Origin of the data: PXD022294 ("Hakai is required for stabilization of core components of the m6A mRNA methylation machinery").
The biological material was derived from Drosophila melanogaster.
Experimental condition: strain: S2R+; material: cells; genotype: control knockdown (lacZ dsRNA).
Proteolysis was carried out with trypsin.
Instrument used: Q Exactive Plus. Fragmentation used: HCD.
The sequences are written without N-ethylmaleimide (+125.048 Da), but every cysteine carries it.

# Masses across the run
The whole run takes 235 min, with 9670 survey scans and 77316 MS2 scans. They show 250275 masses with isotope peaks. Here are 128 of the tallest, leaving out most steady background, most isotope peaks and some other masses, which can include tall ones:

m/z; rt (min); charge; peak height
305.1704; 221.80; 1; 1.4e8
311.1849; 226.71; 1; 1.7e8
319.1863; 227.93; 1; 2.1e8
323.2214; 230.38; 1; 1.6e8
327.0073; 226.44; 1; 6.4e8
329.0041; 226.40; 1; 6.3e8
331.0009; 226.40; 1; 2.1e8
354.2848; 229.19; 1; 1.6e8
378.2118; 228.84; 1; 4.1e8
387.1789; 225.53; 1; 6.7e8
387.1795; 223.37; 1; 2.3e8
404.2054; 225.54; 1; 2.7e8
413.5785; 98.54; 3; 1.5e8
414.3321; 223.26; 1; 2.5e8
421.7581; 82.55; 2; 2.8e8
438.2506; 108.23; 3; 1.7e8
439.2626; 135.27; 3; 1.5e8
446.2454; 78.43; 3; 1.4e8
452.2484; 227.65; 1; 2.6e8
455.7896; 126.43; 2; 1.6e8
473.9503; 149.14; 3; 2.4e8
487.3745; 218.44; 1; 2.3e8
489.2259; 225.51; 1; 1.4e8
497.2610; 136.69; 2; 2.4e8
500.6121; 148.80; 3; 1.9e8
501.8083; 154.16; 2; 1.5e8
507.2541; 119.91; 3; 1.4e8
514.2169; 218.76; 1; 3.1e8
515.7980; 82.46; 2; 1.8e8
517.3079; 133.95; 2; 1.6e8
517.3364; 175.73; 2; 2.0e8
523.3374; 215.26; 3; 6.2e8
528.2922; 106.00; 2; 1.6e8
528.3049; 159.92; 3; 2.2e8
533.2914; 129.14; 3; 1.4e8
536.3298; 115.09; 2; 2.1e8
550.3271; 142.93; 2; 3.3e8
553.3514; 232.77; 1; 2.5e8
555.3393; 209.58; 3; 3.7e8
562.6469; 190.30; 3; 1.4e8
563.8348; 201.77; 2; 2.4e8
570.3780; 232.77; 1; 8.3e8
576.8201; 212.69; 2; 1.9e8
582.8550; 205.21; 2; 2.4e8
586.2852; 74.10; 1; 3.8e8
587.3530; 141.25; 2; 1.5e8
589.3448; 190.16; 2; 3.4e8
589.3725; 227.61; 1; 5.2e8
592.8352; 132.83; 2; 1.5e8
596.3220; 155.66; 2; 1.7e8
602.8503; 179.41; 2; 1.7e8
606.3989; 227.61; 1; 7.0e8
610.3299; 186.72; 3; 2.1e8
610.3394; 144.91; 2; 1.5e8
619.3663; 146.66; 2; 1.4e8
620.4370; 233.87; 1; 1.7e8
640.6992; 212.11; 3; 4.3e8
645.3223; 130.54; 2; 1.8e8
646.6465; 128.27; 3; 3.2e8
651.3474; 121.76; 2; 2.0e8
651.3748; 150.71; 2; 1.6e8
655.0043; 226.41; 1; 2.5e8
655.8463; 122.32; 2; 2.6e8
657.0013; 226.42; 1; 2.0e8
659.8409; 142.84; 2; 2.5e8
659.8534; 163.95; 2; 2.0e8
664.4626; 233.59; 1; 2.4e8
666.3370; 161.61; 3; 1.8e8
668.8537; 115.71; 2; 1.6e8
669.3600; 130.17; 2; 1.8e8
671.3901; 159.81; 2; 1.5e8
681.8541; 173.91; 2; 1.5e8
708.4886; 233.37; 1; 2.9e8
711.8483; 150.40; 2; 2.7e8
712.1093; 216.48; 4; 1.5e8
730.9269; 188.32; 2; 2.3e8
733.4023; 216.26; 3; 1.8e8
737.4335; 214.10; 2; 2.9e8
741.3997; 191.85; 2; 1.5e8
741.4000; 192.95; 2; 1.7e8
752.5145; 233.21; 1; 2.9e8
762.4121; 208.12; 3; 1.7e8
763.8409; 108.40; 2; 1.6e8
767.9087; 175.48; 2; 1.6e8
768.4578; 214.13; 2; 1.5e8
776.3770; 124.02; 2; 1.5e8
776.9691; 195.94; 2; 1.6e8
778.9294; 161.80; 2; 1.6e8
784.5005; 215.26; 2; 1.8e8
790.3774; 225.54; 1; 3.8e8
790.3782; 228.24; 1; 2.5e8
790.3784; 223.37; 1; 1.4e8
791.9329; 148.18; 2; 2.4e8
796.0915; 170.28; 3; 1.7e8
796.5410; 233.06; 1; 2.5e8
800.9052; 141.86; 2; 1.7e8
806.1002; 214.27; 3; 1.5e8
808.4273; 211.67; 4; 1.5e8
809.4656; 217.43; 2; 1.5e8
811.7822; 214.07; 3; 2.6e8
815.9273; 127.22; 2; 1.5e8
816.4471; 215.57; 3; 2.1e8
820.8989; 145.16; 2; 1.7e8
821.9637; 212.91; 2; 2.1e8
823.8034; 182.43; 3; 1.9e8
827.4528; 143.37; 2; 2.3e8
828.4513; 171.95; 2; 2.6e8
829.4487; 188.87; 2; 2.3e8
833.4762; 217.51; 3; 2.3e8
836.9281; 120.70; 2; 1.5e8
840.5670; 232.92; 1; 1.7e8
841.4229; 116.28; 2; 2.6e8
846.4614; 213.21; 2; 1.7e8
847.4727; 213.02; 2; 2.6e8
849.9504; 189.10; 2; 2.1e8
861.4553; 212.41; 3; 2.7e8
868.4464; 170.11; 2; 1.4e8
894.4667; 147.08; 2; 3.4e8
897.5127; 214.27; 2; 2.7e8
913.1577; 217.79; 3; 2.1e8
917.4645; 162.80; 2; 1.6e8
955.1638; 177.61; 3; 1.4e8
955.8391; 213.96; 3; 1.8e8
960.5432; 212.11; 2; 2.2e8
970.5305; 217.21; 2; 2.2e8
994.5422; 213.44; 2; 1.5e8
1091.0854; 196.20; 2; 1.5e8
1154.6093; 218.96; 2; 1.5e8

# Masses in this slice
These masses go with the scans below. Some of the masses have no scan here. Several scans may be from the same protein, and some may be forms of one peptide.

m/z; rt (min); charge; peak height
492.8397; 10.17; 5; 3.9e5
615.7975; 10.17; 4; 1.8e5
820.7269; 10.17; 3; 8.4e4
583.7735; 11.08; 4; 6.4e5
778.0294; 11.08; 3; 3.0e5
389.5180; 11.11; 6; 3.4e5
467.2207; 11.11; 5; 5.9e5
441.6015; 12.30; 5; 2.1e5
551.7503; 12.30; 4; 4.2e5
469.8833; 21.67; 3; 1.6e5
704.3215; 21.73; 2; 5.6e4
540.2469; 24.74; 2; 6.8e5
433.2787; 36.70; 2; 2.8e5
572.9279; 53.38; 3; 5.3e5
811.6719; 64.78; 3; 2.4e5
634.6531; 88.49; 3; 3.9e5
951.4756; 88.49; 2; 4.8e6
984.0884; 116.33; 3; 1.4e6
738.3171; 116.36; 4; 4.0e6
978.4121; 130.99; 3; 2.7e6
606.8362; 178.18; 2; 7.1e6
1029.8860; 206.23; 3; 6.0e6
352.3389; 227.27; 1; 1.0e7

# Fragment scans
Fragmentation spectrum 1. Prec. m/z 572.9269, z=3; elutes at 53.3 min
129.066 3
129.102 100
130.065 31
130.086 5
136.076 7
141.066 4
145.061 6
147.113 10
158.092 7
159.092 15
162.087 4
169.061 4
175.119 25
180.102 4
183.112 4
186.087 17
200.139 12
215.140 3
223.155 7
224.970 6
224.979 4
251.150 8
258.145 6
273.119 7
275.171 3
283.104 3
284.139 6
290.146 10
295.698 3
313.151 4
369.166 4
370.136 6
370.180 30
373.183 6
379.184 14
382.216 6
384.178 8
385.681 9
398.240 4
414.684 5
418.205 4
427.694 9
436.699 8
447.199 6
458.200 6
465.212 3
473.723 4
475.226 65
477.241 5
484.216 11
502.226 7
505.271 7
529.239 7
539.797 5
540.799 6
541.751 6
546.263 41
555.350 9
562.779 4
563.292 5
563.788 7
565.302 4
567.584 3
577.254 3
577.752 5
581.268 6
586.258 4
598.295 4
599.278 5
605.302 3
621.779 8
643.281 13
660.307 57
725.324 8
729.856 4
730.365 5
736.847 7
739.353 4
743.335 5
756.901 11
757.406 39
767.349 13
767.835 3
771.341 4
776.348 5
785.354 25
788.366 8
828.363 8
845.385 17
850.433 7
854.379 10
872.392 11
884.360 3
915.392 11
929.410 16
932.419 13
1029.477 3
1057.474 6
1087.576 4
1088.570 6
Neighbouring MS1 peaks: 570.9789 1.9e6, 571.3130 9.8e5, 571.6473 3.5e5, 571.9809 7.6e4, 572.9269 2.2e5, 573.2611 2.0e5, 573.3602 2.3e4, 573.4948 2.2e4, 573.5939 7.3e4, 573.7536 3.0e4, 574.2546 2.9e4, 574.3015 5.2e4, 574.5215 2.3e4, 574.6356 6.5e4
Call: ESREPWSGQNAGQDR
Confidence: 0.99
Competing matches: none
From: Protein lingerer (lig, Q86S05)
Ion assignments: 129.066: int. AG | 145.061: int. SG | 158.092: y1-NH3 | 159.092: immonium W | 175.119: y1 | 186.087: int. GQ | 273.119: y2-NH3 | 284.139: int. PW | 290.146: y2 | 373.183: b3 | 384.178: b6-H2O^2 | 385.681: y7-H2O^2 | 414.684: y8-NH3^2 | 418.205: y3 | 427.694: b7-H2O^2 | 436.699: b7^2 | 458.200: y4-NH3 | 465.212: b8^2 | 475.226: y4 | 484.216: b4-H2O | 502.226: b4 | 529.239: b9^2 | 546.263: y5 | 577.254: b10-H2O^2 | 577.752: b10-NH3^2 | 581.268: b5-H2O | 586.258: b10^2 | 599.278: b5 | 621.779: b11^2 | 643.281: y6-NH3 | 660.307: y6 | 767.349: b6-H2O | 771.341: y7-NH3 | 785.354: b6 | 788.366: y7 | 828.363: y8-NH3 | 845.385: y8 | 854.379: b7-H2O | 872.392: b7 | 915.392: y9-NH3 | 929.410: b8 | 932.419: y9 | 1029.477: a9 | 1057.474: b9

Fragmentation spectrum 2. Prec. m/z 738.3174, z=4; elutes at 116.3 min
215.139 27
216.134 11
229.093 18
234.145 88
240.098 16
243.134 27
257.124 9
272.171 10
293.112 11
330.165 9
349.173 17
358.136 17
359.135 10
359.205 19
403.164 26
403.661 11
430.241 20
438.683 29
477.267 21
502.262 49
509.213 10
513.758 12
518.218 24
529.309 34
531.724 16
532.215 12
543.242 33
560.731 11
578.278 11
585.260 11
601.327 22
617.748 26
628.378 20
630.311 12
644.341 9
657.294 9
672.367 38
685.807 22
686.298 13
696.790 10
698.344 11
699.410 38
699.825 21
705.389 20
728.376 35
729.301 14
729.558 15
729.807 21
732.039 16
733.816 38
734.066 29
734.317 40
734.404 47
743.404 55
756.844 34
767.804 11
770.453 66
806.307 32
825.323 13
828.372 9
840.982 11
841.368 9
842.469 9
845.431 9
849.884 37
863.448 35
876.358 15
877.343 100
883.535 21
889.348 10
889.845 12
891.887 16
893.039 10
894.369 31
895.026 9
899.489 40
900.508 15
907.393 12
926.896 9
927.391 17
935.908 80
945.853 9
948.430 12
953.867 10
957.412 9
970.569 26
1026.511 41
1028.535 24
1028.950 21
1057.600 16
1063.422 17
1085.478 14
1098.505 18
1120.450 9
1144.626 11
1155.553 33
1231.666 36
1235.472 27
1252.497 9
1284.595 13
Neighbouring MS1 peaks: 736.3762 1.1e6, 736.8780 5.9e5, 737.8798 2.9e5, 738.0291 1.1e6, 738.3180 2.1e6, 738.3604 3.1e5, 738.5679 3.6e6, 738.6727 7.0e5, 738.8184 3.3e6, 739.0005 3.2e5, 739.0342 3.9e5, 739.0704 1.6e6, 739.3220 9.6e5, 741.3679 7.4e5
Call: QQQAHDDAWGDWNNEEYEGSLKDSK
Confidence: 0.99
Competing matches: none
From: Protein lingerer (lig, Q86S05)
Ion assignments: 216.134: y2-H2O | 234.145: y2 | 240.098: b2-NH3 | 257.124: b2 | 293.112: int. EY | 349.173: y3 | 359.135: int. WGD | 403.164: b7-H2O^2 | 403.661: b7-NH3^2 | 438.683: b8-H2O^2 | 477.267: y4 | 513.758: y9^2 | 531.724: b9-H2O^2 | 532.215: b9-NH3^2 | 560.731: b10-NH3^2 | 578.278: y10^2 | 617.748: b11-H2O^2 | 686.298: y17^3 | 699.825: y12^2 | 733.816: prec-H2O^4 | 734.066: prec-NH3^4 | 734.317: prec-NH3^4+i | 734.404: y7 | 756.844: y13^2 | 767.804: b13-H2O^2 | 806.307: b7-NH3 | 825.323: b14-NH3^2 | 841.368: y14-NH3^2 | 845.431: y8-H2O | 849.884: y14^2 | 863.448: y8 | 876.358: b8-H2O | 877.343: b8-NH3 | 889.348: b15-H2O^2 | 889.845: b15-NH3^2 | 894.369: b8 | 907.393: y15^2 | 926.896: y16-H2O^2 | 927.391: y16-NH3^2 | 935.908: y16^2 | 953.867: b16-H2O^2 | 1026.511: y9 | 1028.950: y17^2 | 1063.422: b9-NH3 | 1120.450: b10-NH3 | 1155.553: y10 | 1235.472: b11-NH3 | 1252.497: b11 | 1284.595: y11
Likely also present: NNM[+15.9949]GDDILNLSHD/2 at m/z 737.32, with 229.093: b2 | 358.136: y3 | 585.260: y5 | 698.344: y6 | 1098.505: y10

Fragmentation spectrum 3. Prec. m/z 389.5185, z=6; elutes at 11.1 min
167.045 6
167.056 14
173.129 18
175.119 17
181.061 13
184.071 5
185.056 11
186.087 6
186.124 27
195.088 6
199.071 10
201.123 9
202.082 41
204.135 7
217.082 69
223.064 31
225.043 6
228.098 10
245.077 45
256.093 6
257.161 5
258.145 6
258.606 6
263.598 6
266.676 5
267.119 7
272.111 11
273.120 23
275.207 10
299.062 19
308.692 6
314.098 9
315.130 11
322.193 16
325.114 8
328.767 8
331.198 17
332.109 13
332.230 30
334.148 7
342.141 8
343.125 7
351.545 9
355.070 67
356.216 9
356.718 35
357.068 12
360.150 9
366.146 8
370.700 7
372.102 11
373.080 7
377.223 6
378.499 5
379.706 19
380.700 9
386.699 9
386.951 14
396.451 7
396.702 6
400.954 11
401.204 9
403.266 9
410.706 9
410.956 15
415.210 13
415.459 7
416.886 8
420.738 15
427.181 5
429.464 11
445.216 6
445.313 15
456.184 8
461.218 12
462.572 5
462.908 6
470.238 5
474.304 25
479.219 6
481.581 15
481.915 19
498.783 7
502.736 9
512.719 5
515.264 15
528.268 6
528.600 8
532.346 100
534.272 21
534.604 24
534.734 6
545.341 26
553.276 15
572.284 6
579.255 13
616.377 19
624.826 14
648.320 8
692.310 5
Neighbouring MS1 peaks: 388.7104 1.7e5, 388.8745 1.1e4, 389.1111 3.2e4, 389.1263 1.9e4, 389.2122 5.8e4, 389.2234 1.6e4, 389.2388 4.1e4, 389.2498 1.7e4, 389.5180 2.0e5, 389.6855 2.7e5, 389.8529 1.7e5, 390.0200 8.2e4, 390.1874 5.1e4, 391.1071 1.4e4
Call: SNASNSGGGGTGHHDGVSHAAAAGKK
Confidence: 0.99
Competing matches: none
From: Protein lingerer (lig, Q86S05)
Ion assignments: 184.071: b2-H2O | 185.056: b2-NH3 | 202.082: b2 | 256.093: b3-NH3 | 257.161: int. AGK | 273.120: b3 | 275.207: y2 | 308.692: y7^2 | 332.230: y3 | 342.141: b4-H2O | 343.125: b4-NH3 | 360.150: b4 | 377.223: y8^2 | 403.266: y4 | 416.886: y13^3 | 420.738: y9^2 | 456.184: b5-H2O | 462.572: y14^3 | 462.908: y14^3+i | 474.304: y5 | 481.581: y15^3 | 481.915: y15^3+i | 498.783: y11^2 | 515.264: y16^3 | 534.272: y17^3 | 534.604: y17^3+i | 545.341: y6 | 553.276: y18^3 | 572.284: y19^3 | 616.377: y7 | 624.826: y13^2

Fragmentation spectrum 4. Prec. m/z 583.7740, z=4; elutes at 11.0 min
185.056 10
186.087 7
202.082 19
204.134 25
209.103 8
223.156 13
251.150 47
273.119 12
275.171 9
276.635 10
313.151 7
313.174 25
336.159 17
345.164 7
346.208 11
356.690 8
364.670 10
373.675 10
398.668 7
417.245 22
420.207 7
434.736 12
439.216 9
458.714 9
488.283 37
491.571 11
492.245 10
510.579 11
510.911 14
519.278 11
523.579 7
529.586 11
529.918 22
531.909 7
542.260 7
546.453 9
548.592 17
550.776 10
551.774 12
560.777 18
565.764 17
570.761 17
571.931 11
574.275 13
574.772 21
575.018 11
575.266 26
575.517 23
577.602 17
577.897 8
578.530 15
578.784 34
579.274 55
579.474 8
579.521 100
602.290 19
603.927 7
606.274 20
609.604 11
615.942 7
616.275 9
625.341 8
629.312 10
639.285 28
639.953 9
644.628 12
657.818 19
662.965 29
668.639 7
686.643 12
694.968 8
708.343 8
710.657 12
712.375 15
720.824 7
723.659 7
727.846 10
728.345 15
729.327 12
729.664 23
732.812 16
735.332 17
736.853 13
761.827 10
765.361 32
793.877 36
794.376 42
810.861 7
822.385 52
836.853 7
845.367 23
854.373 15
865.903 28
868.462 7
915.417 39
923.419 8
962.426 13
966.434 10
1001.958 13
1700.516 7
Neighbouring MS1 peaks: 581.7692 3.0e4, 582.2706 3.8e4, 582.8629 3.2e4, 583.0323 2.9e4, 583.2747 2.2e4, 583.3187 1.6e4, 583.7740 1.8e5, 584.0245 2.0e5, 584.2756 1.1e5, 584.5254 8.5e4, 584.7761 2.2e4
Call: KSNASNSGGGGTGHHDGVSHAAAAGK
Confidence: 0.99
Competing matches: none
From: Protein lingerer (lig, Q86S05)
Ion assignments: 186.087: int. NA | 202.082: int. SN | 204.134: y2 | 209.103: int. HA | 273.119: int. SNA | 275.171: y3 | 313.151: b3-NH3 | 313.174: y7^2 | 336.159: b7-H2O^2 | 345.164: b7^2 | 346.208: y4 | 356.690: y8^2 | 364.670: b8-H2O^2 | 373.675: b8^2 | 417.245: y5 | 434.736: y10^2 | 488.283: y6 | 491.571: y16^3 | 492.245: y11^2 | 510.579: y17^3 | 510.911: y17^3+i | 529.586: y18^3 | 548.592: y19^3 | 551.774: y12-H2O^2 | 560.777: y12^2 | 577.602: y20^3 | 579.274: prec-H2O^4 | 579.521: prec-NH3^4 | 602.290: b6 | 625.341: y7 | 629.312: y13^2 | 639.285: b21^3 | 644.628: y22^3 | 657.818: y14^2 | 662.965: b22^3 | 686.643: b23^3 | 708.343: y15^2 | 712.375: y8 | 727.846: y16-H2O^2 | 728.345: y16-H2O^2+i | 729.327: b25^3 | 729.664: b25^3+i | 732.812: b16^2 | 735.332: y25^3 | 736.853: y16^2 | 765.361: y17^2 | 793.877: y18^2 | 794.376: y18^2+i | 810.861: b18^2 | 822.385: y19^2 | 845.367: b19-H2O^2 | 854.373: b19^2 | 865.903: y20^2 | 868.462: y10 | 966.434: y22^2 | 1001.958: y23^2

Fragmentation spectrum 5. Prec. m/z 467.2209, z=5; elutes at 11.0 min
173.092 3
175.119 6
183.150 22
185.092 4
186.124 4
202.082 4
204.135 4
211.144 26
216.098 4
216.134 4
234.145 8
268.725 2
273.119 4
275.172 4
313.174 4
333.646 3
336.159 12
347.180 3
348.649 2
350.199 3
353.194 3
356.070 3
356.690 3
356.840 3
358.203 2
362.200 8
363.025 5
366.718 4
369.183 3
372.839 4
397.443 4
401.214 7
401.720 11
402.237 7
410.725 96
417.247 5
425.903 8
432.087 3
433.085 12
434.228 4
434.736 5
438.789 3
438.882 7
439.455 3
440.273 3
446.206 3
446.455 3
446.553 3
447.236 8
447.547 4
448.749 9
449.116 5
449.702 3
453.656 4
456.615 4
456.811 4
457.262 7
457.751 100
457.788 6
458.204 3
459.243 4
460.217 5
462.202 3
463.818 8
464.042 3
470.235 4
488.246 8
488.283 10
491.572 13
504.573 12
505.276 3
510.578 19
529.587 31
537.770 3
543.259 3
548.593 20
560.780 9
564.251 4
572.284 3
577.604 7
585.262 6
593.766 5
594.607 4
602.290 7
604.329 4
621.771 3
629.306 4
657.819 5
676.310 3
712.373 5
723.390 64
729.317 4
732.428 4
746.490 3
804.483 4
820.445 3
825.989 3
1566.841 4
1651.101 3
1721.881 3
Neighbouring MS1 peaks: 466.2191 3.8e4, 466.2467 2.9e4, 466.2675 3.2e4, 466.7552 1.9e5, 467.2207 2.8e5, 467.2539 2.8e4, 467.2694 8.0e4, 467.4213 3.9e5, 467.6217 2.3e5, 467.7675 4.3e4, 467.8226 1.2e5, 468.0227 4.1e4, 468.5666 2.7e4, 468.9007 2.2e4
The same neutral mass as scan 4, at another charge and at about the same time. The peaks in common include that scan's y12^2, y13^2, y14^2, y16^3, y17^3, y18^3, y19^3 and y20^3.
Call: KSNASNSGGGGTGHHDGVSHAAAAGK
Confidence: 0.99
Competing matches: none
From: Protein lingerer (lig, Q86S05)
Ion assignments: 186.124: y2-H2O | 202.082: int. SGG | 204.135: y2 | 216.098: int. GGT | 216.134: b2 | 273.119: int. SNA | 275.172: y3 | 313.174: y7^2 | 336.159: b7-H2O^2 | 356.690: y8^2 | 401.214: b4 | 417.247: y5 | 434.736: y10^2 | 438.882: y14^3 | 463.818: prec-NH3^5 | 470.235: b5-H2O | 488.246: b5 | 488.283: y6 | 491.572: y16^3 | 510.578: y17^3 | 529.587: y18^3 | 548.593: y19^3 | 560.780: y12^2 | 577.604: y20^3 | 585.262: b6-NH3 | 602.290: b6 | 629.306: y13^2 | 657.819: y14^2 | 712.373: y8

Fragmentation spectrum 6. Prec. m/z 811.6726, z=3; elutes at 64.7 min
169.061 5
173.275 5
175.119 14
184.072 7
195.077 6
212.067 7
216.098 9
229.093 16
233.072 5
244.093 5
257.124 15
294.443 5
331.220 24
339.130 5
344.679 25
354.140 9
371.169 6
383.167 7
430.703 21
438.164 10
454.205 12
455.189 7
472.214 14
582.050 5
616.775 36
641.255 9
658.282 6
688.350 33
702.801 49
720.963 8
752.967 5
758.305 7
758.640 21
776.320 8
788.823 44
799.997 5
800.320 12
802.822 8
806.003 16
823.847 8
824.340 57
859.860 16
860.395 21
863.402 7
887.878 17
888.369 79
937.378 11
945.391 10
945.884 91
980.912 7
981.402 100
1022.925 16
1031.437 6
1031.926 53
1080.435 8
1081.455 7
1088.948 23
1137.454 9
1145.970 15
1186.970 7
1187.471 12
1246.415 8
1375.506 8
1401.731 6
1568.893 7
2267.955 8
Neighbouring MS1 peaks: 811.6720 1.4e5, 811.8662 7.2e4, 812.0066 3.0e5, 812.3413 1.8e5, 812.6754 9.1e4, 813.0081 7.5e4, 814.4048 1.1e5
Call: AANNTADGAAGDGDWADGN[+0.9840]GNADRR
Confidence: 0.98
Competing matches: none
From: Protein lingerer (lig, Q86S05)
Ion assignments: 175.119: y1 | 216.098: int. NT | 229.093: int. NN | 244.093: int. ADG | 257.124: b3 | 331.220: y2 | 344.679: y6^2 | 354.140: b4-NH3 | 371.169: b4 | 430.703: y8^2 | 454.205: b5-H2O | 455.189: b5-NH3 | 472.214: b5 | 616.775: y11^2 | 641.255: b7-NH3 | 658.282: b7 | 688.350: y6 | 702.801: y13^2 | 788.823: y15^2 | 806.003: prec-NH3^3 | 824.340: y16^2 | 859.860: y17^2 | 860.395: y8 | 888.369: y18^2 | 937.378: y19-NH3^2 | 945.884: y19^2 | 981.402: y20^2 | 1022.925: y21-H2O^2 | 1031.926: y21^2 | 1080.435: y22-NH3^2 | 1088.948: y22^2 | 1137.454: y23-NH3^2 | 1145.970: y23^2

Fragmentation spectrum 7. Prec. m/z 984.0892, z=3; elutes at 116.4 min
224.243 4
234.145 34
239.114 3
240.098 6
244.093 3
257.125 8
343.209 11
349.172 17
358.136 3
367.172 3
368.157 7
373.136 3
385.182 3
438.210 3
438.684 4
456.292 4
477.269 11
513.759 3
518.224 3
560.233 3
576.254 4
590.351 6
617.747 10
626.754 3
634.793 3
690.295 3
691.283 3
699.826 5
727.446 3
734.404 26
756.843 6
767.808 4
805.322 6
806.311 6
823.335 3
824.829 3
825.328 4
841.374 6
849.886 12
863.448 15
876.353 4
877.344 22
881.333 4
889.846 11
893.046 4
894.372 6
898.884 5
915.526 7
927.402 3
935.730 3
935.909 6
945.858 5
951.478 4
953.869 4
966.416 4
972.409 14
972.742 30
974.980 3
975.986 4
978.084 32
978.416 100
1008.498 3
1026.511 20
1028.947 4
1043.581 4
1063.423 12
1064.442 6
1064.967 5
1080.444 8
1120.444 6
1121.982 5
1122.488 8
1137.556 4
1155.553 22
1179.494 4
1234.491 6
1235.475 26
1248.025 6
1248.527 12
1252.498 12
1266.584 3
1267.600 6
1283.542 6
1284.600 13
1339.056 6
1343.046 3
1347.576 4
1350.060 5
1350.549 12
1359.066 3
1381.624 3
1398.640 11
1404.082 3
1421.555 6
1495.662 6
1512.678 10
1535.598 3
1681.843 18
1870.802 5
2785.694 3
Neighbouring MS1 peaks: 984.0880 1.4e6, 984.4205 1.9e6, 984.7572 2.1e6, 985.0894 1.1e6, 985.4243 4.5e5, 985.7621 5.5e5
The same neutral mass as scan 2, at another charge and at about the same time. The peaks in common include that scan's y9^2, y10, y11, y12^2, y13^2, y14^2, y16^2 and y17^2.
Call: QQQAHDDAWGDWNNEEYEGSLKDSK
Confidence: 0.99
Competing matches: none
From: Protein lingerer (lig, Q86S05)
Ion assignments: 234.145: y2 | 239.114: b2-H2O | 240.098: b2-NH3 | 244.093: int. NE | 257.125: b2 | 349.172: y3 | 358.136: int. NNE | 367.172: b3-H2O | 368.157: b3-NH3 | 373.136: int. NEE | 385.182: b3 | 438.210: b4-H2O | 438.684: b8-H2O^2 | 477.269: y4 | 513.759: y9^2 | 560.233: b10-H2O^2 | 576.254: b5-NH3 | 590.351: y5 | 617.747: b11-H2O^2 | 626.754: b11^2 | 690.295: b6-H2O | 691.283: b6-NH3 | 699.826: y12^2 | 734.404: y7 | 756.843: y13^2 | 767.808: b13-H2O^2 | 805.322: b7-H2O | 806.311: b7-NH3 | 823.335: b7 | 824.829: b14-H2O^2 | 825.328: b14-NH3^2 | 841.374: y14-NH3^2 | 849.886: y14^2 | 863.448: y8 | 876.353: b8-H2O | 877.344: b8-NH3 | 889.846: b15-NH3^2 | 894.372: b8 | 898.884: y15-NH3^2 | 927.402: y16-NH3^2 | 935.909: y16^2 | 953.869: b16-H2O^2 | 978.084: prec-H2O^3 | 978.416: prec-NH3^3 | 1008.498: y9-H2O | 1026.511: y9 | 1028.947: y17^2 | 1063.423: b9-NH3 | 1080.444: b9 | 1120.444: b10-NH3 | 1121.982: y19^2 | 1122.488: y19^2+i | 1155.553: y10 | 1179.494: y20^2 | 1234.491: b11-H2O | 1235.475: b11-NH3 | 1248.025: y21^2 | 1248.527: y21^2+i | 1252.498: b11 | 1266.584: y11-H2O | 1283.542: y22^2 | 1284.600: y11 | 1339.056: y23-NH3^2 | 1347.576: y23^2 | 1350.060: b23-H2O^2 | 1350.549: b23-NH3^2 | 1359.066: b23^2 | 1381.624: y12-NH3 | 1398.640: y12 | 1421.555: b12-NH3 | 1495.662: y13-NH3 | 1512.678: y13 | 1535.598: b13-NH3 | 1870.802: y16

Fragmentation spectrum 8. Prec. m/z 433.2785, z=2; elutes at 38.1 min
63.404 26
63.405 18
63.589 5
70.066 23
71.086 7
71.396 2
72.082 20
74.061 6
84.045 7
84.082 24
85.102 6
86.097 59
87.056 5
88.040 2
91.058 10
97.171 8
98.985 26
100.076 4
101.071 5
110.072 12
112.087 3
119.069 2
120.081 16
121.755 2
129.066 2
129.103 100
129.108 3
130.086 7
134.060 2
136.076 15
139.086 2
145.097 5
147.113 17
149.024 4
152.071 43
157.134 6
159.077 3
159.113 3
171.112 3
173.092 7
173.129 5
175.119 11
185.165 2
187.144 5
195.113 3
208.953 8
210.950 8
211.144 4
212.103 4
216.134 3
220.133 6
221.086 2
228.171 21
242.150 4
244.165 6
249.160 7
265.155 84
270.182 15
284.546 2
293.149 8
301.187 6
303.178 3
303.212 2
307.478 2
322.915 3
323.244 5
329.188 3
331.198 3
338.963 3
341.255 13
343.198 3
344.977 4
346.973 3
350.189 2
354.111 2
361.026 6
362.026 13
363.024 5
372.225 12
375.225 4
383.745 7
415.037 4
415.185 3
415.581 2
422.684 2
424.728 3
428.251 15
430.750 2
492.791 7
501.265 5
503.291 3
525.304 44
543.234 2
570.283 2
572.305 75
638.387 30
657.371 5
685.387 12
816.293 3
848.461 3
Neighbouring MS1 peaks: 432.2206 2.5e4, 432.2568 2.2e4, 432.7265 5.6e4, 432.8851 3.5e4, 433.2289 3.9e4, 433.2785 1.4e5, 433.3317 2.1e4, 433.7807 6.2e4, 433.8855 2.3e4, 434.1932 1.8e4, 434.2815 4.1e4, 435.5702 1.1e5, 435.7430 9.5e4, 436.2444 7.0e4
Call: VKLPPPSK
Confidence: 0.99
Competing matches: none
From: Protein lingerer (lig, Q86S05)
Ion assignments: 70.066: immonium P | 72.082: immonium V | 84.082: immonium K-NH3 | 86.097: immonium L/I | 129.103: y1-H2O | 130.086: y1-NH3 | 147.113: y1 | 211.144: b2-NH3 | 216.134: y2-H2O | 228.171: b2 | 323.244: b3-H2O | 331.198: y3 | 341.255: b3 | 383.745: y7^2 | 428.251: y4 | 525.304: y5 | 638.387: y6

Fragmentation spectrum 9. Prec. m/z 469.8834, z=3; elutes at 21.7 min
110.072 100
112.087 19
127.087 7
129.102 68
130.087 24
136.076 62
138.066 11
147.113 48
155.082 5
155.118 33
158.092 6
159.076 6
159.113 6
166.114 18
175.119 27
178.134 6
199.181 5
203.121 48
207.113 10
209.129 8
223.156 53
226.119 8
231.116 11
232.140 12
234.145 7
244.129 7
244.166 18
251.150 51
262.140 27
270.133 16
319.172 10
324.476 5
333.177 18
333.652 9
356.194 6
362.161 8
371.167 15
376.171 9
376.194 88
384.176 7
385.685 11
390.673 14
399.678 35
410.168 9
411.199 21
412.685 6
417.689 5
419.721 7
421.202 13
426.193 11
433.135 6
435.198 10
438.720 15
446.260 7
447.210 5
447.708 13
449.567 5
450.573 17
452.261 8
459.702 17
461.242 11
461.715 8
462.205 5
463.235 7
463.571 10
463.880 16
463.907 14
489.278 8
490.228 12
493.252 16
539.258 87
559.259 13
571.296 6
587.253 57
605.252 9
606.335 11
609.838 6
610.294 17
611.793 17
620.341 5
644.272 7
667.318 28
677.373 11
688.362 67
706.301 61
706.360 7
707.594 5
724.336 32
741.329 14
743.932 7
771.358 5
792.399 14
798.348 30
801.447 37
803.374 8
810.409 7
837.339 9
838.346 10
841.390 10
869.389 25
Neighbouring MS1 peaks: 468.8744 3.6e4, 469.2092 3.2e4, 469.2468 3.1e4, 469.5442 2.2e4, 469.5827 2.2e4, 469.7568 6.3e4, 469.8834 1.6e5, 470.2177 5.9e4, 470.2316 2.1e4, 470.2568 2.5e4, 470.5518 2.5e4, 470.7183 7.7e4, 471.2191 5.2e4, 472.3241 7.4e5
Call: GDRGSGGPGGAYGSGR
Confidence: 0.99
Competing matches: none
From: Protein lingerer (lig, Q86S05)
Ion assignments: 112.087: immonium R-NH3 | 136.076: immonium Y | 158.092: y1-NH3 | 175.119: y1 | 232.140: y2 | 270.133: y5^2 | 319.172: y3 | 333.652: b8-H2O^2 | 362.161: b9-H2O^2 | 371.167: b9^2 | 376.194: y4 | 390.673: b10-H2O^2 | 399.678: b10^2 | 411.199: y9^2 | 426.193: b11-H2O^2 | 435.198: b11^2 | 459.702: y11-NH3^2 | 463.880: prec-H2O^3 | 539.258: y5 | 559.259: a7 | 587.253: b7 | 610.294: y6 | 667.318: y7 | 724.336: y8 | 741.329: b9 | 798.348: b10 | 803.374: y9-H2O | 841.390: a11 | 869.389: b11
Likely also present: HINQLADK/2 at m/z 469.76, with 147.113: y1 | 251.150: b2 | 262.140: y2 | 333.177: y3 | 446.260: y4 | 493.252: b4 | 606.335: b5 | 677.373: b6 | 688.362: y6 | 792.399: b7 | 801.447: y7

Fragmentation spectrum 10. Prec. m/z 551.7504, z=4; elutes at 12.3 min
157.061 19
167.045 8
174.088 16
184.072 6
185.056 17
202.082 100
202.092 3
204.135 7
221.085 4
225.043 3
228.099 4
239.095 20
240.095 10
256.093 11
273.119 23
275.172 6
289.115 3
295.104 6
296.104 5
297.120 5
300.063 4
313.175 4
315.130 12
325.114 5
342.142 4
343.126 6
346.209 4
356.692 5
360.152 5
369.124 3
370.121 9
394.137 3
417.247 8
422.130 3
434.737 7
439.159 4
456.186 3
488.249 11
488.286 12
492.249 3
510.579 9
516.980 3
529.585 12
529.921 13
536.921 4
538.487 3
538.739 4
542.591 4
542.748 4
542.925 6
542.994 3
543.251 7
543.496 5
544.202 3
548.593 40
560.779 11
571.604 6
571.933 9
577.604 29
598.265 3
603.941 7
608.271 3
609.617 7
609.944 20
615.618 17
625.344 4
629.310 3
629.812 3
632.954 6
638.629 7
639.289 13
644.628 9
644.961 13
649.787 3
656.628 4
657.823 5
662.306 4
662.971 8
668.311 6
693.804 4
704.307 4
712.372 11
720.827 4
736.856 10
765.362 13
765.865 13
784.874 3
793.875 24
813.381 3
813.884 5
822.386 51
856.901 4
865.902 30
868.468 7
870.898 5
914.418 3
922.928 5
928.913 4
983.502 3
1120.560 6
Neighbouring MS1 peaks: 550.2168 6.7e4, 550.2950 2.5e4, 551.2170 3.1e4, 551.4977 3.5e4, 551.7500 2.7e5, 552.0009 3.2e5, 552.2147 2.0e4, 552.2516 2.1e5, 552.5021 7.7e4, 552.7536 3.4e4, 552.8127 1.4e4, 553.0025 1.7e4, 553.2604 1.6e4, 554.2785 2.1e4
Against scan 4, the neutral mass is about 128.09 Da lighter. Shared peaks include scan 4's y17^3, y18^2, y18^3, y19^2, y19^3, y20^2, y20^3 and y22^3.
Call: SNASNSGGGGTGHHDGVSHAAAAGK
Confidence: 0.99
Competing matches: none
From: Protein lingerer (lig, Q86S05)
Ion assignments: 174.088: a2 | 184.072: b2-H2O | 185.056: b2-NH3 | 202.082: b2 | 204.135: y2 | 256.093: b3-NH3 | 273.119: b3 | 275.172: y3 | 289.115: int. SNS | 313.175: y7^2 | 342.142: b4-H2O | 343.126: b4-NH3 | 346.209: y4 | 356.692: y8^2 | 360.152: b4 | 417.247: y5 | 434.737: y10^2 | 456.186: b5-H2O | 488.286: y6 | 492.249: y11^2 | 510.579: y17^3 | 529.585: y18^3 | 529.921: y18^3+i | 544.202: b6-NH3 | 548.593: y19^3 | 560.779: y12^2 | 577.604: y20^3 | 615.618: y21^3 | 625.344: y7 | 629.310: y13^2 | 629.812: y13^2+i | 644.628: y22^3 | 644.961: y22^3+i | 657.823: y14^2 | 668.311: y23^3 | 712.372: y8 | 736.856: y16^2 | 765.362: y17^2 | 765.865: y17^2+i | 784.874: y18-H2O^2 | 793.875: y18^2 | 813.381: y19-H2O^2 | 813.884: y19-NH3^2 | 822.386: y19^2 | 856.901: y20-H2O^2 | 865.902: y20^2 | 868.468: y10 | 914.418: y21-NH3^2 | 922.928: y21^2 | 983.502: y11 | 1120.560: y12

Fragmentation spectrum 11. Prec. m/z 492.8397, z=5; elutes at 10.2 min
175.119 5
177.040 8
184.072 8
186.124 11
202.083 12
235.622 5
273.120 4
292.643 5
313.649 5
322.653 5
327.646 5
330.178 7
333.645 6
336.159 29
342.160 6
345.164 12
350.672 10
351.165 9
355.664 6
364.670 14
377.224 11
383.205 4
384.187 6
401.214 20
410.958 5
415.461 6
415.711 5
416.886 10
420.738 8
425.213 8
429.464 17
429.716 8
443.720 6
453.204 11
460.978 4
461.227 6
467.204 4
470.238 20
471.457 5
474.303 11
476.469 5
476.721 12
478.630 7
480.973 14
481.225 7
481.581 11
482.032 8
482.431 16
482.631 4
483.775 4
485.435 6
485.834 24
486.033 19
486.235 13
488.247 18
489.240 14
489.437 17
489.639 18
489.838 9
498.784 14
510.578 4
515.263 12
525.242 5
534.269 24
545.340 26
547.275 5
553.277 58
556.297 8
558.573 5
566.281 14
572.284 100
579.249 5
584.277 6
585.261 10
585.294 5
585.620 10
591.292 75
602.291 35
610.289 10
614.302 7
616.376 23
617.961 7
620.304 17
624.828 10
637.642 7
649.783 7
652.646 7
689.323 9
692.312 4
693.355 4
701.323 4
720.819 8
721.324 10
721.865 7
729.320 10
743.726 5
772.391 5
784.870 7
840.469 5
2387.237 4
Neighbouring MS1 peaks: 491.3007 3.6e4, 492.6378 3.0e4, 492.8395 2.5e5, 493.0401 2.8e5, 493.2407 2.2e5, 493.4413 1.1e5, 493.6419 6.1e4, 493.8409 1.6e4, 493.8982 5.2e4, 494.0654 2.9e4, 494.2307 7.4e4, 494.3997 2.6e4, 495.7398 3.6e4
Against scan 5, this peptide measures about 128.09 Da heavier. Shared peaks include scan 5's b4, b5 and b6. Moved by the same mass, divided by the ion's charge: that scan's y5 to 545.340 (y6 here), y6 to 616.376 (y7 here), y7^2 to 377.224 (y8^2 here), y8 to 840.469 (y9 here), y8^2 to 420.738 (y9^2 here).
Call: KSNASNSGGGGTGHHDGVSHAAAAGKK
Confidence: 0.99
Competing matches: none
From: Protein lingerer (lig, Q86S05)
Ion assignments: 184.072: int. SN-H2O | 186.124: int. GK | 202.083: int. SN | 235.622: b5-H2O^2 | 273.120: int. SNA | 292.643: b6-H2O^2 | 330.178: b3 | 336.159: b7-H2O^2 | 345.164: b7^2 | 364.670: b8-H2O^2 | 377.224: y8^2 | 383.205: b4-H2O | 384.187: b4-NH3 | 401.214: b4 | 416.886: y13^3 | 420.738: y9^2 | 470.238: b5-H2O | 474.303: y5 | 481.581: y15^3 | 488.247: b5 | 489.240: prec-H2O^5 | 489.437: prec-NH3^5 | 489.639: prec-NH3^5+i | 489.838: prec-NH3^5+2i | 498.784: y11^2 | 515.263: y16^3 | 534.269: y17^3 | 545.340: y6 | 553.277: y18^3 | 556.297: y12^2 | 572.284: y19^3 | 584.277: b6-H2O | 585.261: b6-NH3 | 591.292: y20^3 | 602.291: b6 | 616.376: y7 | 620.304: y21^3 | 624.828: y13^2 | 689.323: b7 | 693.355: y14^2 | 721.865: y15^2 | 772.391: y16^2 | 840.469: y9

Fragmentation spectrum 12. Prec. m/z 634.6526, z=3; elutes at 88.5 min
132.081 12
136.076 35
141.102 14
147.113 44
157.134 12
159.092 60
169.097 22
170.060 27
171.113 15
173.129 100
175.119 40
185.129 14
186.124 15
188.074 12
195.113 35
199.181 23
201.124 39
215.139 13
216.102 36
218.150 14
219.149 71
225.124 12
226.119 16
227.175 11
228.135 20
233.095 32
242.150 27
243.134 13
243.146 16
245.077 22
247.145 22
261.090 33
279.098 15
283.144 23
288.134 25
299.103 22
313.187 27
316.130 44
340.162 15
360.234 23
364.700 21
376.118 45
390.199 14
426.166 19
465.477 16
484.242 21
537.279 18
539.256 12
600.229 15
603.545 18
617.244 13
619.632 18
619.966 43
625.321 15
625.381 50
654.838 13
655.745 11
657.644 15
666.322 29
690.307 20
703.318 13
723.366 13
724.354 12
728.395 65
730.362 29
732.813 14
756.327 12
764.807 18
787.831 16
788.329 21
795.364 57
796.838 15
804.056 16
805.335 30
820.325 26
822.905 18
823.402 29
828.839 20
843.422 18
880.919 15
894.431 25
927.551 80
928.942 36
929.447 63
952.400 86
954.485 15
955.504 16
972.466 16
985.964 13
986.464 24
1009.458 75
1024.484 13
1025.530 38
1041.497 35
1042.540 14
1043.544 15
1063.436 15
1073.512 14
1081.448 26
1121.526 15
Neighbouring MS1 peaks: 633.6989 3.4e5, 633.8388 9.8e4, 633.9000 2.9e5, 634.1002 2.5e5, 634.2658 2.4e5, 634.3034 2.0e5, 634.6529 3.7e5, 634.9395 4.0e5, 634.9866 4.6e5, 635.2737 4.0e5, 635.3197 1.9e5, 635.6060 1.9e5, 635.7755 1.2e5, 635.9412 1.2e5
Call: IAQITNSTTEDPQINEK
Confidence: 0.90
Competing matches: none
From: Protein lingerer (lig, Q86S05)
Ion assignments: 147.113: y1 | 157.134: a2 | 185.129: b2 | 313.187: b3 | 364.700: y6^2 | 390.199: y3 | 728.395: b7 | 843.422: y7 | 972.466: y8 | 1073.512: y9

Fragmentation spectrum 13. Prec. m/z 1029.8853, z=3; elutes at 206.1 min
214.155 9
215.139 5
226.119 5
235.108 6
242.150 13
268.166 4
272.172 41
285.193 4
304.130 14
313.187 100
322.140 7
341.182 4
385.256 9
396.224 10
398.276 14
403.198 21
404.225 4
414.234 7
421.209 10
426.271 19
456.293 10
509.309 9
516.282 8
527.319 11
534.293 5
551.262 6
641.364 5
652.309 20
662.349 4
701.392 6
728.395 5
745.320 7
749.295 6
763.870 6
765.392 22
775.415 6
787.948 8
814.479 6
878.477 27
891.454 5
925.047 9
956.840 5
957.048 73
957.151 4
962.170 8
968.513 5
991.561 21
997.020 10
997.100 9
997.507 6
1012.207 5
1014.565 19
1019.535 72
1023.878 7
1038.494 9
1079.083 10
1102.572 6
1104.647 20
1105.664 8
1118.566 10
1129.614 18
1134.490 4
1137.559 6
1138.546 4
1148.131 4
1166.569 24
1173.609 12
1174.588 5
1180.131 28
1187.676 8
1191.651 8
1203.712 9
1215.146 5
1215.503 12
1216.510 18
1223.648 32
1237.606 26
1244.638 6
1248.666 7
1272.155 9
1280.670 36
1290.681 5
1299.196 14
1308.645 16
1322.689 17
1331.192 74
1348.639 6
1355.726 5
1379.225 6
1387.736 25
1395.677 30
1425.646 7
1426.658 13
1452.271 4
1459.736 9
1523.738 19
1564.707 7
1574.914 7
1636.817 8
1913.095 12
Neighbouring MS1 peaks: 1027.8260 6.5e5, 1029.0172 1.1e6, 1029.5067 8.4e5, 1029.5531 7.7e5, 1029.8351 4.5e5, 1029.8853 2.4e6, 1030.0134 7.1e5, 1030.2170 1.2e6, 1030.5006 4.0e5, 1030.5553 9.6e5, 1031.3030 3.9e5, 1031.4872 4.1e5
Call: IAQITNSTTEDPQINEKVLLLLTM[+15.9949]TQR isolated at M+1
Confidence: 0.99
Competing matches: none
From: Protein lingerer (lig, Q86S05)
Ion assignments: 214.155: int. QI-CO | 215.139: int. IT | 226.119: int. PQ | 242.150: int. QI | 285.193: a3 | 313.187: b3 | 398.276: a4 | 404.225: y3 | 414.234: int. AQIT | 426.271: b4 | 509.309: b5-H2O | 527.319: b5 | 551.262: y4 | 641.364: b6 | 652.309: y5 | 701.392: y6-CH4SO | 728.395: b7 | 765.392: y6 | 787.948: y13^2 | 814.479: y7-CH4SO | 878.477: y7 | 925.047: y16-CH4SO^2 | 957.048: y16^2 | 991.561: y8 | 1014.565: y17^2 | 1023.878: prec-NH3^3 | 1079.083: y18^2 | 1104.647: y9 | 1129.614: y19^2 | 1148.131: y20-CH4SO^2 | 1180.131: y20^2 | 1191.651: y21-CH4SO^2 | 1203.712: y10 | 1223.648: y21^2 | 1248.666: y22-CH4SO^2 | 1272.155: y22-NH3^2 | 1280.670: y22^2 | 1299.196: y23-CH4SO^2 | 1322.689: y23-NH3^2 | 1331.192: y23^2 | 1379.225: y24-NH3^2 | 1387.736: y24^2 | 1913.095: y16

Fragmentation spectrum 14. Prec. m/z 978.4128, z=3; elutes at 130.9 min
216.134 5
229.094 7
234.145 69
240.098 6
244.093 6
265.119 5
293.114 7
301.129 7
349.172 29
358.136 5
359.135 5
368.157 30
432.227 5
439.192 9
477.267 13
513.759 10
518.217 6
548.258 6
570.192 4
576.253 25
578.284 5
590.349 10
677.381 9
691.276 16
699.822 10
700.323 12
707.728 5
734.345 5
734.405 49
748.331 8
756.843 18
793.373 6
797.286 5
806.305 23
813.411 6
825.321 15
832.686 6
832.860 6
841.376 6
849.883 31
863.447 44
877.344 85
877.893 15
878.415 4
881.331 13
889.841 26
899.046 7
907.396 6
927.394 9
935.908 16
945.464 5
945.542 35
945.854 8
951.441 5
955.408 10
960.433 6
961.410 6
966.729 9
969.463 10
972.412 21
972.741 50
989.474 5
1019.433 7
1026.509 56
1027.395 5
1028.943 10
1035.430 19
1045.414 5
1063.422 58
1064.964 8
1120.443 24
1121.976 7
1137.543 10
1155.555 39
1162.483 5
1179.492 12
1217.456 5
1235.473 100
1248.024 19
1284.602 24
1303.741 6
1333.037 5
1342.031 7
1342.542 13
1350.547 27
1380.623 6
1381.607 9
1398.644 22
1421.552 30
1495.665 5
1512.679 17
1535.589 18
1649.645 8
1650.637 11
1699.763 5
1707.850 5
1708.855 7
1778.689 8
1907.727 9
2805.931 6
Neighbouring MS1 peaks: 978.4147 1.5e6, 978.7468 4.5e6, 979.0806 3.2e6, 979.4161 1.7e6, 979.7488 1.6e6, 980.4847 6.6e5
Compared with scan 2, this peptide measures about 17.02 Da lighter. Recurring here: that scan's y10^2, y11, y12^2, y13^2, y14^2, y15^2, y16^2 and y17^2. Moved by the same mass: scan 2's b2 to 240.098, b8 to 877.344, b11 to 1235.473.
Call: [-17.0265]-QQQAHDDAWGDWNNEEYEGSLKDSK
Confidence: 0.99
Competing matches: none
From: Protein lingerer (lig, Q86S05)
Ion assignments: 216.134: y2-H2O | 229.094: int. NN | 234.145: y2 | 240.098: b2 | 244.093: int. NE | 265.119: int. EY-CO | 293.114: int. EY | 301.129: int. WN | 349.172: y3 | 358.136: int. NNE | 359.135: int. WGD | 368.157: b3 | 432.227: y8^2 | 439.192: b4 | 477.267: y4 | 513.759: y9^2 | 548.258: a5 | 576.253: b5 | 578.284: y10^2 | 590.349: y5 | 677.381: y6 | 691.276: b6 | 699.822: y12^2 | 700.323: y12^2+i | 734.405: y7 | 748.331: y13-NH3^2 | 756.843: y13^2 | 806.305: b7 | 825.321: b14^2 | 841.376: y14-NH3^2 | 849.883: y14^2 | 863.447: y8 | 877.344: b8 | 881.331: b15-NH3^2 | 889.841: b15^2 | 907.396: y15^2 | 927.394: y16-NH3^2 | 935.908: y16^2 | 945.854: b16-NH3^2 | 972.412: prec-H2O^3 | 972.741: prec-NH3^3 | 1026.509: y9 | 1028.943: y17^2 | 1035.430: a9 | 1045.414: b9-H2O | 1063.422: b9 | 1120.443: b10 | 1121.976: y19^2 | 1137.543: y10-H2O | 1155.555: y10 | 1179.492: y20^2 | 1217.456: b11-H2O | 1235.473: b11 | 1248.024: y21^2 | 1284.602: y11 | 1342.031: b23-NH3^2 | 1342.542: b23-NH3^2+i | 1350.547: b23^2 | 1380.623: y12-H2O | 1381.607: y12-NH3 | 1398.644: y12 | 1421.552: b12 | 1495.665: y13-NH3 | 1512.679: y13 | 1535.589: b13 | 1649.645: b14 | 1650.637: b14+i | 1778.689: b15 | 1907.727: b16

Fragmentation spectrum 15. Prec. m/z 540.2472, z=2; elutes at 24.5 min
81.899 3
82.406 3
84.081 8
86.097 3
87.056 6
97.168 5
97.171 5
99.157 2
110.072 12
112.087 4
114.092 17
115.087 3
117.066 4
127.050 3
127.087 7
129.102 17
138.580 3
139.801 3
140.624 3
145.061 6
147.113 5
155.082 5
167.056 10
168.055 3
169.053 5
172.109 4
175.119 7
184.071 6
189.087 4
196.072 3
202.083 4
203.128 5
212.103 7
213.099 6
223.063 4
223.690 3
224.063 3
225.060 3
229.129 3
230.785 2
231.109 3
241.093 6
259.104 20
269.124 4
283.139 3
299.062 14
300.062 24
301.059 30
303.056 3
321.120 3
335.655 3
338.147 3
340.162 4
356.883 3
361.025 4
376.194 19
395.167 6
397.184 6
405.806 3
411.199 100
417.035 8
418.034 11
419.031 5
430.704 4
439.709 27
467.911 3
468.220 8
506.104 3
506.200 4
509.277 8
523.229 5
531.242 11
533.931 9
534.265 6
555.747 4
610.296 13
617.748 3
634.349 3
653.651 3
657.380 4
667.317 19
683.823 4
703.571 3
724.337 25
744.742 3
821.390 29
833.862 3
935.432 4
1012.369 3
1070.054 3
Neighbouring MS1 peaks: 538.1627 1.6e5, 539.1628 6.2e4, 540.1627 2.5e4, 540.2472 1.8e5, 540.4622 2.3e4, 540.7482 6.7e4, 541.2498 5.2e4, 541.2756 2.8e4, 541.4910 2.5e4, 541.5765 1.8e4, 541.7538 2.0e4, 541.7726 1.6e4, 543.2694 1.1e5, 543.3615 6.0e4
Compared with scan 9, this peptide measures about 328.15 Da lighter. The peaks in common include that scan's y1, y4, y6, y7, y8 and y9^2. Moved by the same mass: that scan's b7 to 259.104 (b4 here).
Call: GSGGPGGAYGSGR
Confidence: 0.99
Competing matches: none
From: Protein lingerer (lig, Q86S05)
Ion assignments: 112.087: immonium R-NH3 | 117.066: a2 | 127.050: b2-H2O | 127.087: int. GP-CO | 145.061: b2 | 155.082: int. GP | 175.119: y1 | 184.071: b3-H2O | 202.083: b3 | 212.103: int. GGP | 231.109: a4 | 241.093: b4-H2O | 259.104: b4 | 269.124: int. GGPG | 283.139: int. PGGA | 338.147: b5-H2O | 376.194: y4 | 395.167: b6-H2O | 411.199: y9^2 | 430.704: y10-H2O^2 | 439.709: y10^2 | 468.220: y11^2 | 523.229: b8-H2O | 531.242: prec-H2O^2 | 610.296: y6 | 667.317: y7 | 724.337: y8 | 821.390: y9 | 935.432: y11

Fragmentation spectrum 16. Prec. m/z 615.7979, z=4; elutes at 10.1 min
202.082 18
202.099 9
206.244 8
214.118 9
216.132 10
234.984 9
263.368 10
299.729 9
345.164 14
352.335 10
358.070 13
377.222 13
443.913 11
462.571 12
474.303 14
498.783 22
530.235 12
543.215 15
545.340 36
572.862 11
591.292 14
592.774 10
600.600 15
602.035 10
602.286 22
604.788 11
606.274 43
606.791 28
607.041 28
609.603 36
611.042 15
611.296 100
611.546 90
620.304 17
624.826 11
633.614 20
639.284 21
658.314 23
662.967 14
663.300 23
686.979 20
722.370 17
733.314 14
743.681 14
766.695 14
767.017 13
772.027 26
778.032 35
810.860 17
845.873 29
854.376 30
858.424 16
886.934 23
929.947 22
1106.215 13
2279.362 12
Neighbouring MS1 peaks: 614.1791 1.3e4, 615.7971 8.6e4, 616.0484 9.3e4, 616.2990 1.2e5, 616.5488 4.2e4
The same neutral mass as scan 11, at another charge and at about the same time. Shared peaks include scan 11's b7^2, y5, y6, y8^2, y11^2, y13^2, y20^3 and y21^3.
Call: KSNASNSGGGGTGHHDGVSHAAAAGKK
Confidence: 0.99
Competing matches: none
From: Protein lingerer (lig, Q86S05)
Ion assignments: 202.082: int. SN | 214.118: int. AAA | 216.132: b2 | 345.164: b7^2 | 377.222: y8^2 | 462.571: y14^3 | 474.303: y5 | 498.783: y11^2 | 545.340: y6 | 591.292: y20^3 | 602.286: b6 | 611.296: prec-H2O^4 | 611.546: prec-NH3^4 | 620.304: y21^3 | 624.826: y13^2 | 639.284: b21^3 | 658.314: y22^3 | 662.967: b22^3 | 663.300: b22^3+i | 772.027: b26^3 | 778.032: y26^3 | 810.860: b18^2 | 854.376: b19^2 | 929.947: y21^2

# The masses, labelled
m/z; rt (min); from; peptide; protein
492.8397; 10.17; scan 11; KSNASNSGGGGTGHHDGVSHAAAAGKK; lig
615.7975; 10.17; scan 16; KSNASNSGGGGTGHHDGVSHAAAAGKK; lig
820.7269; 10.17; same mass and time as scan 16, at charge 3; KSNASNSGGGGTGHHDGVSHAAAAGKK; lig
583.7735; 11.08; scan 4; KSNASNSGGGGTGHHDGVSHAAAAGK; lig
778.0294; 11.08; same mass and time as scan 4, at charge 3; KSNASNSGGGGTGHHDGVSHAAAAGK; lig
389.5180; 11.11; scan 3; SNASNSGGGGTGHHDGVSHAAAAGKK; lig
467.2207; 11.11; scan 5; KSNASNSGGGGTGHHDGVSHAAAAGK; lig
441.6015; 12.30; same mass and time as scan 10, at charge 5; SNASNSGGGGTGHHDGVSHAAAAGK; lig
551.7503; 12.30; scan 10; SNASNSGGGGTGHHDGVSHAAAAGK; lig
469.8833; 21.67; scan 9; GDRGSGGPGGAYGSGR; lig
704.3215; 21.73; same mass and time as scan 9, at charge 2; GDRGSGGPGGAYGSGR; lig
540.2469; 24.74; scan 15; GSGGPGGAYGSGR; lig
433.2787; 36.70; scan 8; VKLPPPSK; lig
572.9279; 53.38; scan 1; ESREPWSGQNAGQDR; lig
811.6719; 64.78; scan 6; AANNTADGAAGDGDWADGN[+0.9840]GNADRR; lig
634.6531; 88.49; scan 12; IAQITNSTTEDPQINEK; lig
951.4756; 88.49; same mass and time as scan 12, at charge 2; IAQITNSTTEDPQINEK; lig
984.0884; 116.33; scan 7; QQQAHDDAWGDWNNEEYEGSLKDSK; lig
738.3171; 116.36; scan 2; QQQAHDDAWGDWNNEEYEGSLKDSK; lig
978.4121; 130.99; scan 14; [-17.0265]-QQQAHDDAWGDWNNEEYEGSLKDSK; lig
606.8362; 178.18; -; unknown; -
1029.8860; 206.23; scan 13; IAQITNSTTEDPQINEKVLLLLTM[+15.9949]TQR isolated at M+1; lig
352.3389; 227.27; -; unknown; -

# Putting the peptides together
- Scans 1, 2, 3, 4, 5, 6, 7, 8, 9, 10, 11, 12, 13, 14, 15 and 16: 12 peptides of Protein lingerer (lig, Q86S05). These scans cover residues 21-47, 72-98, 141-165, 201-215, 265-280, 305-329 and 571-578 of its 1375 residues.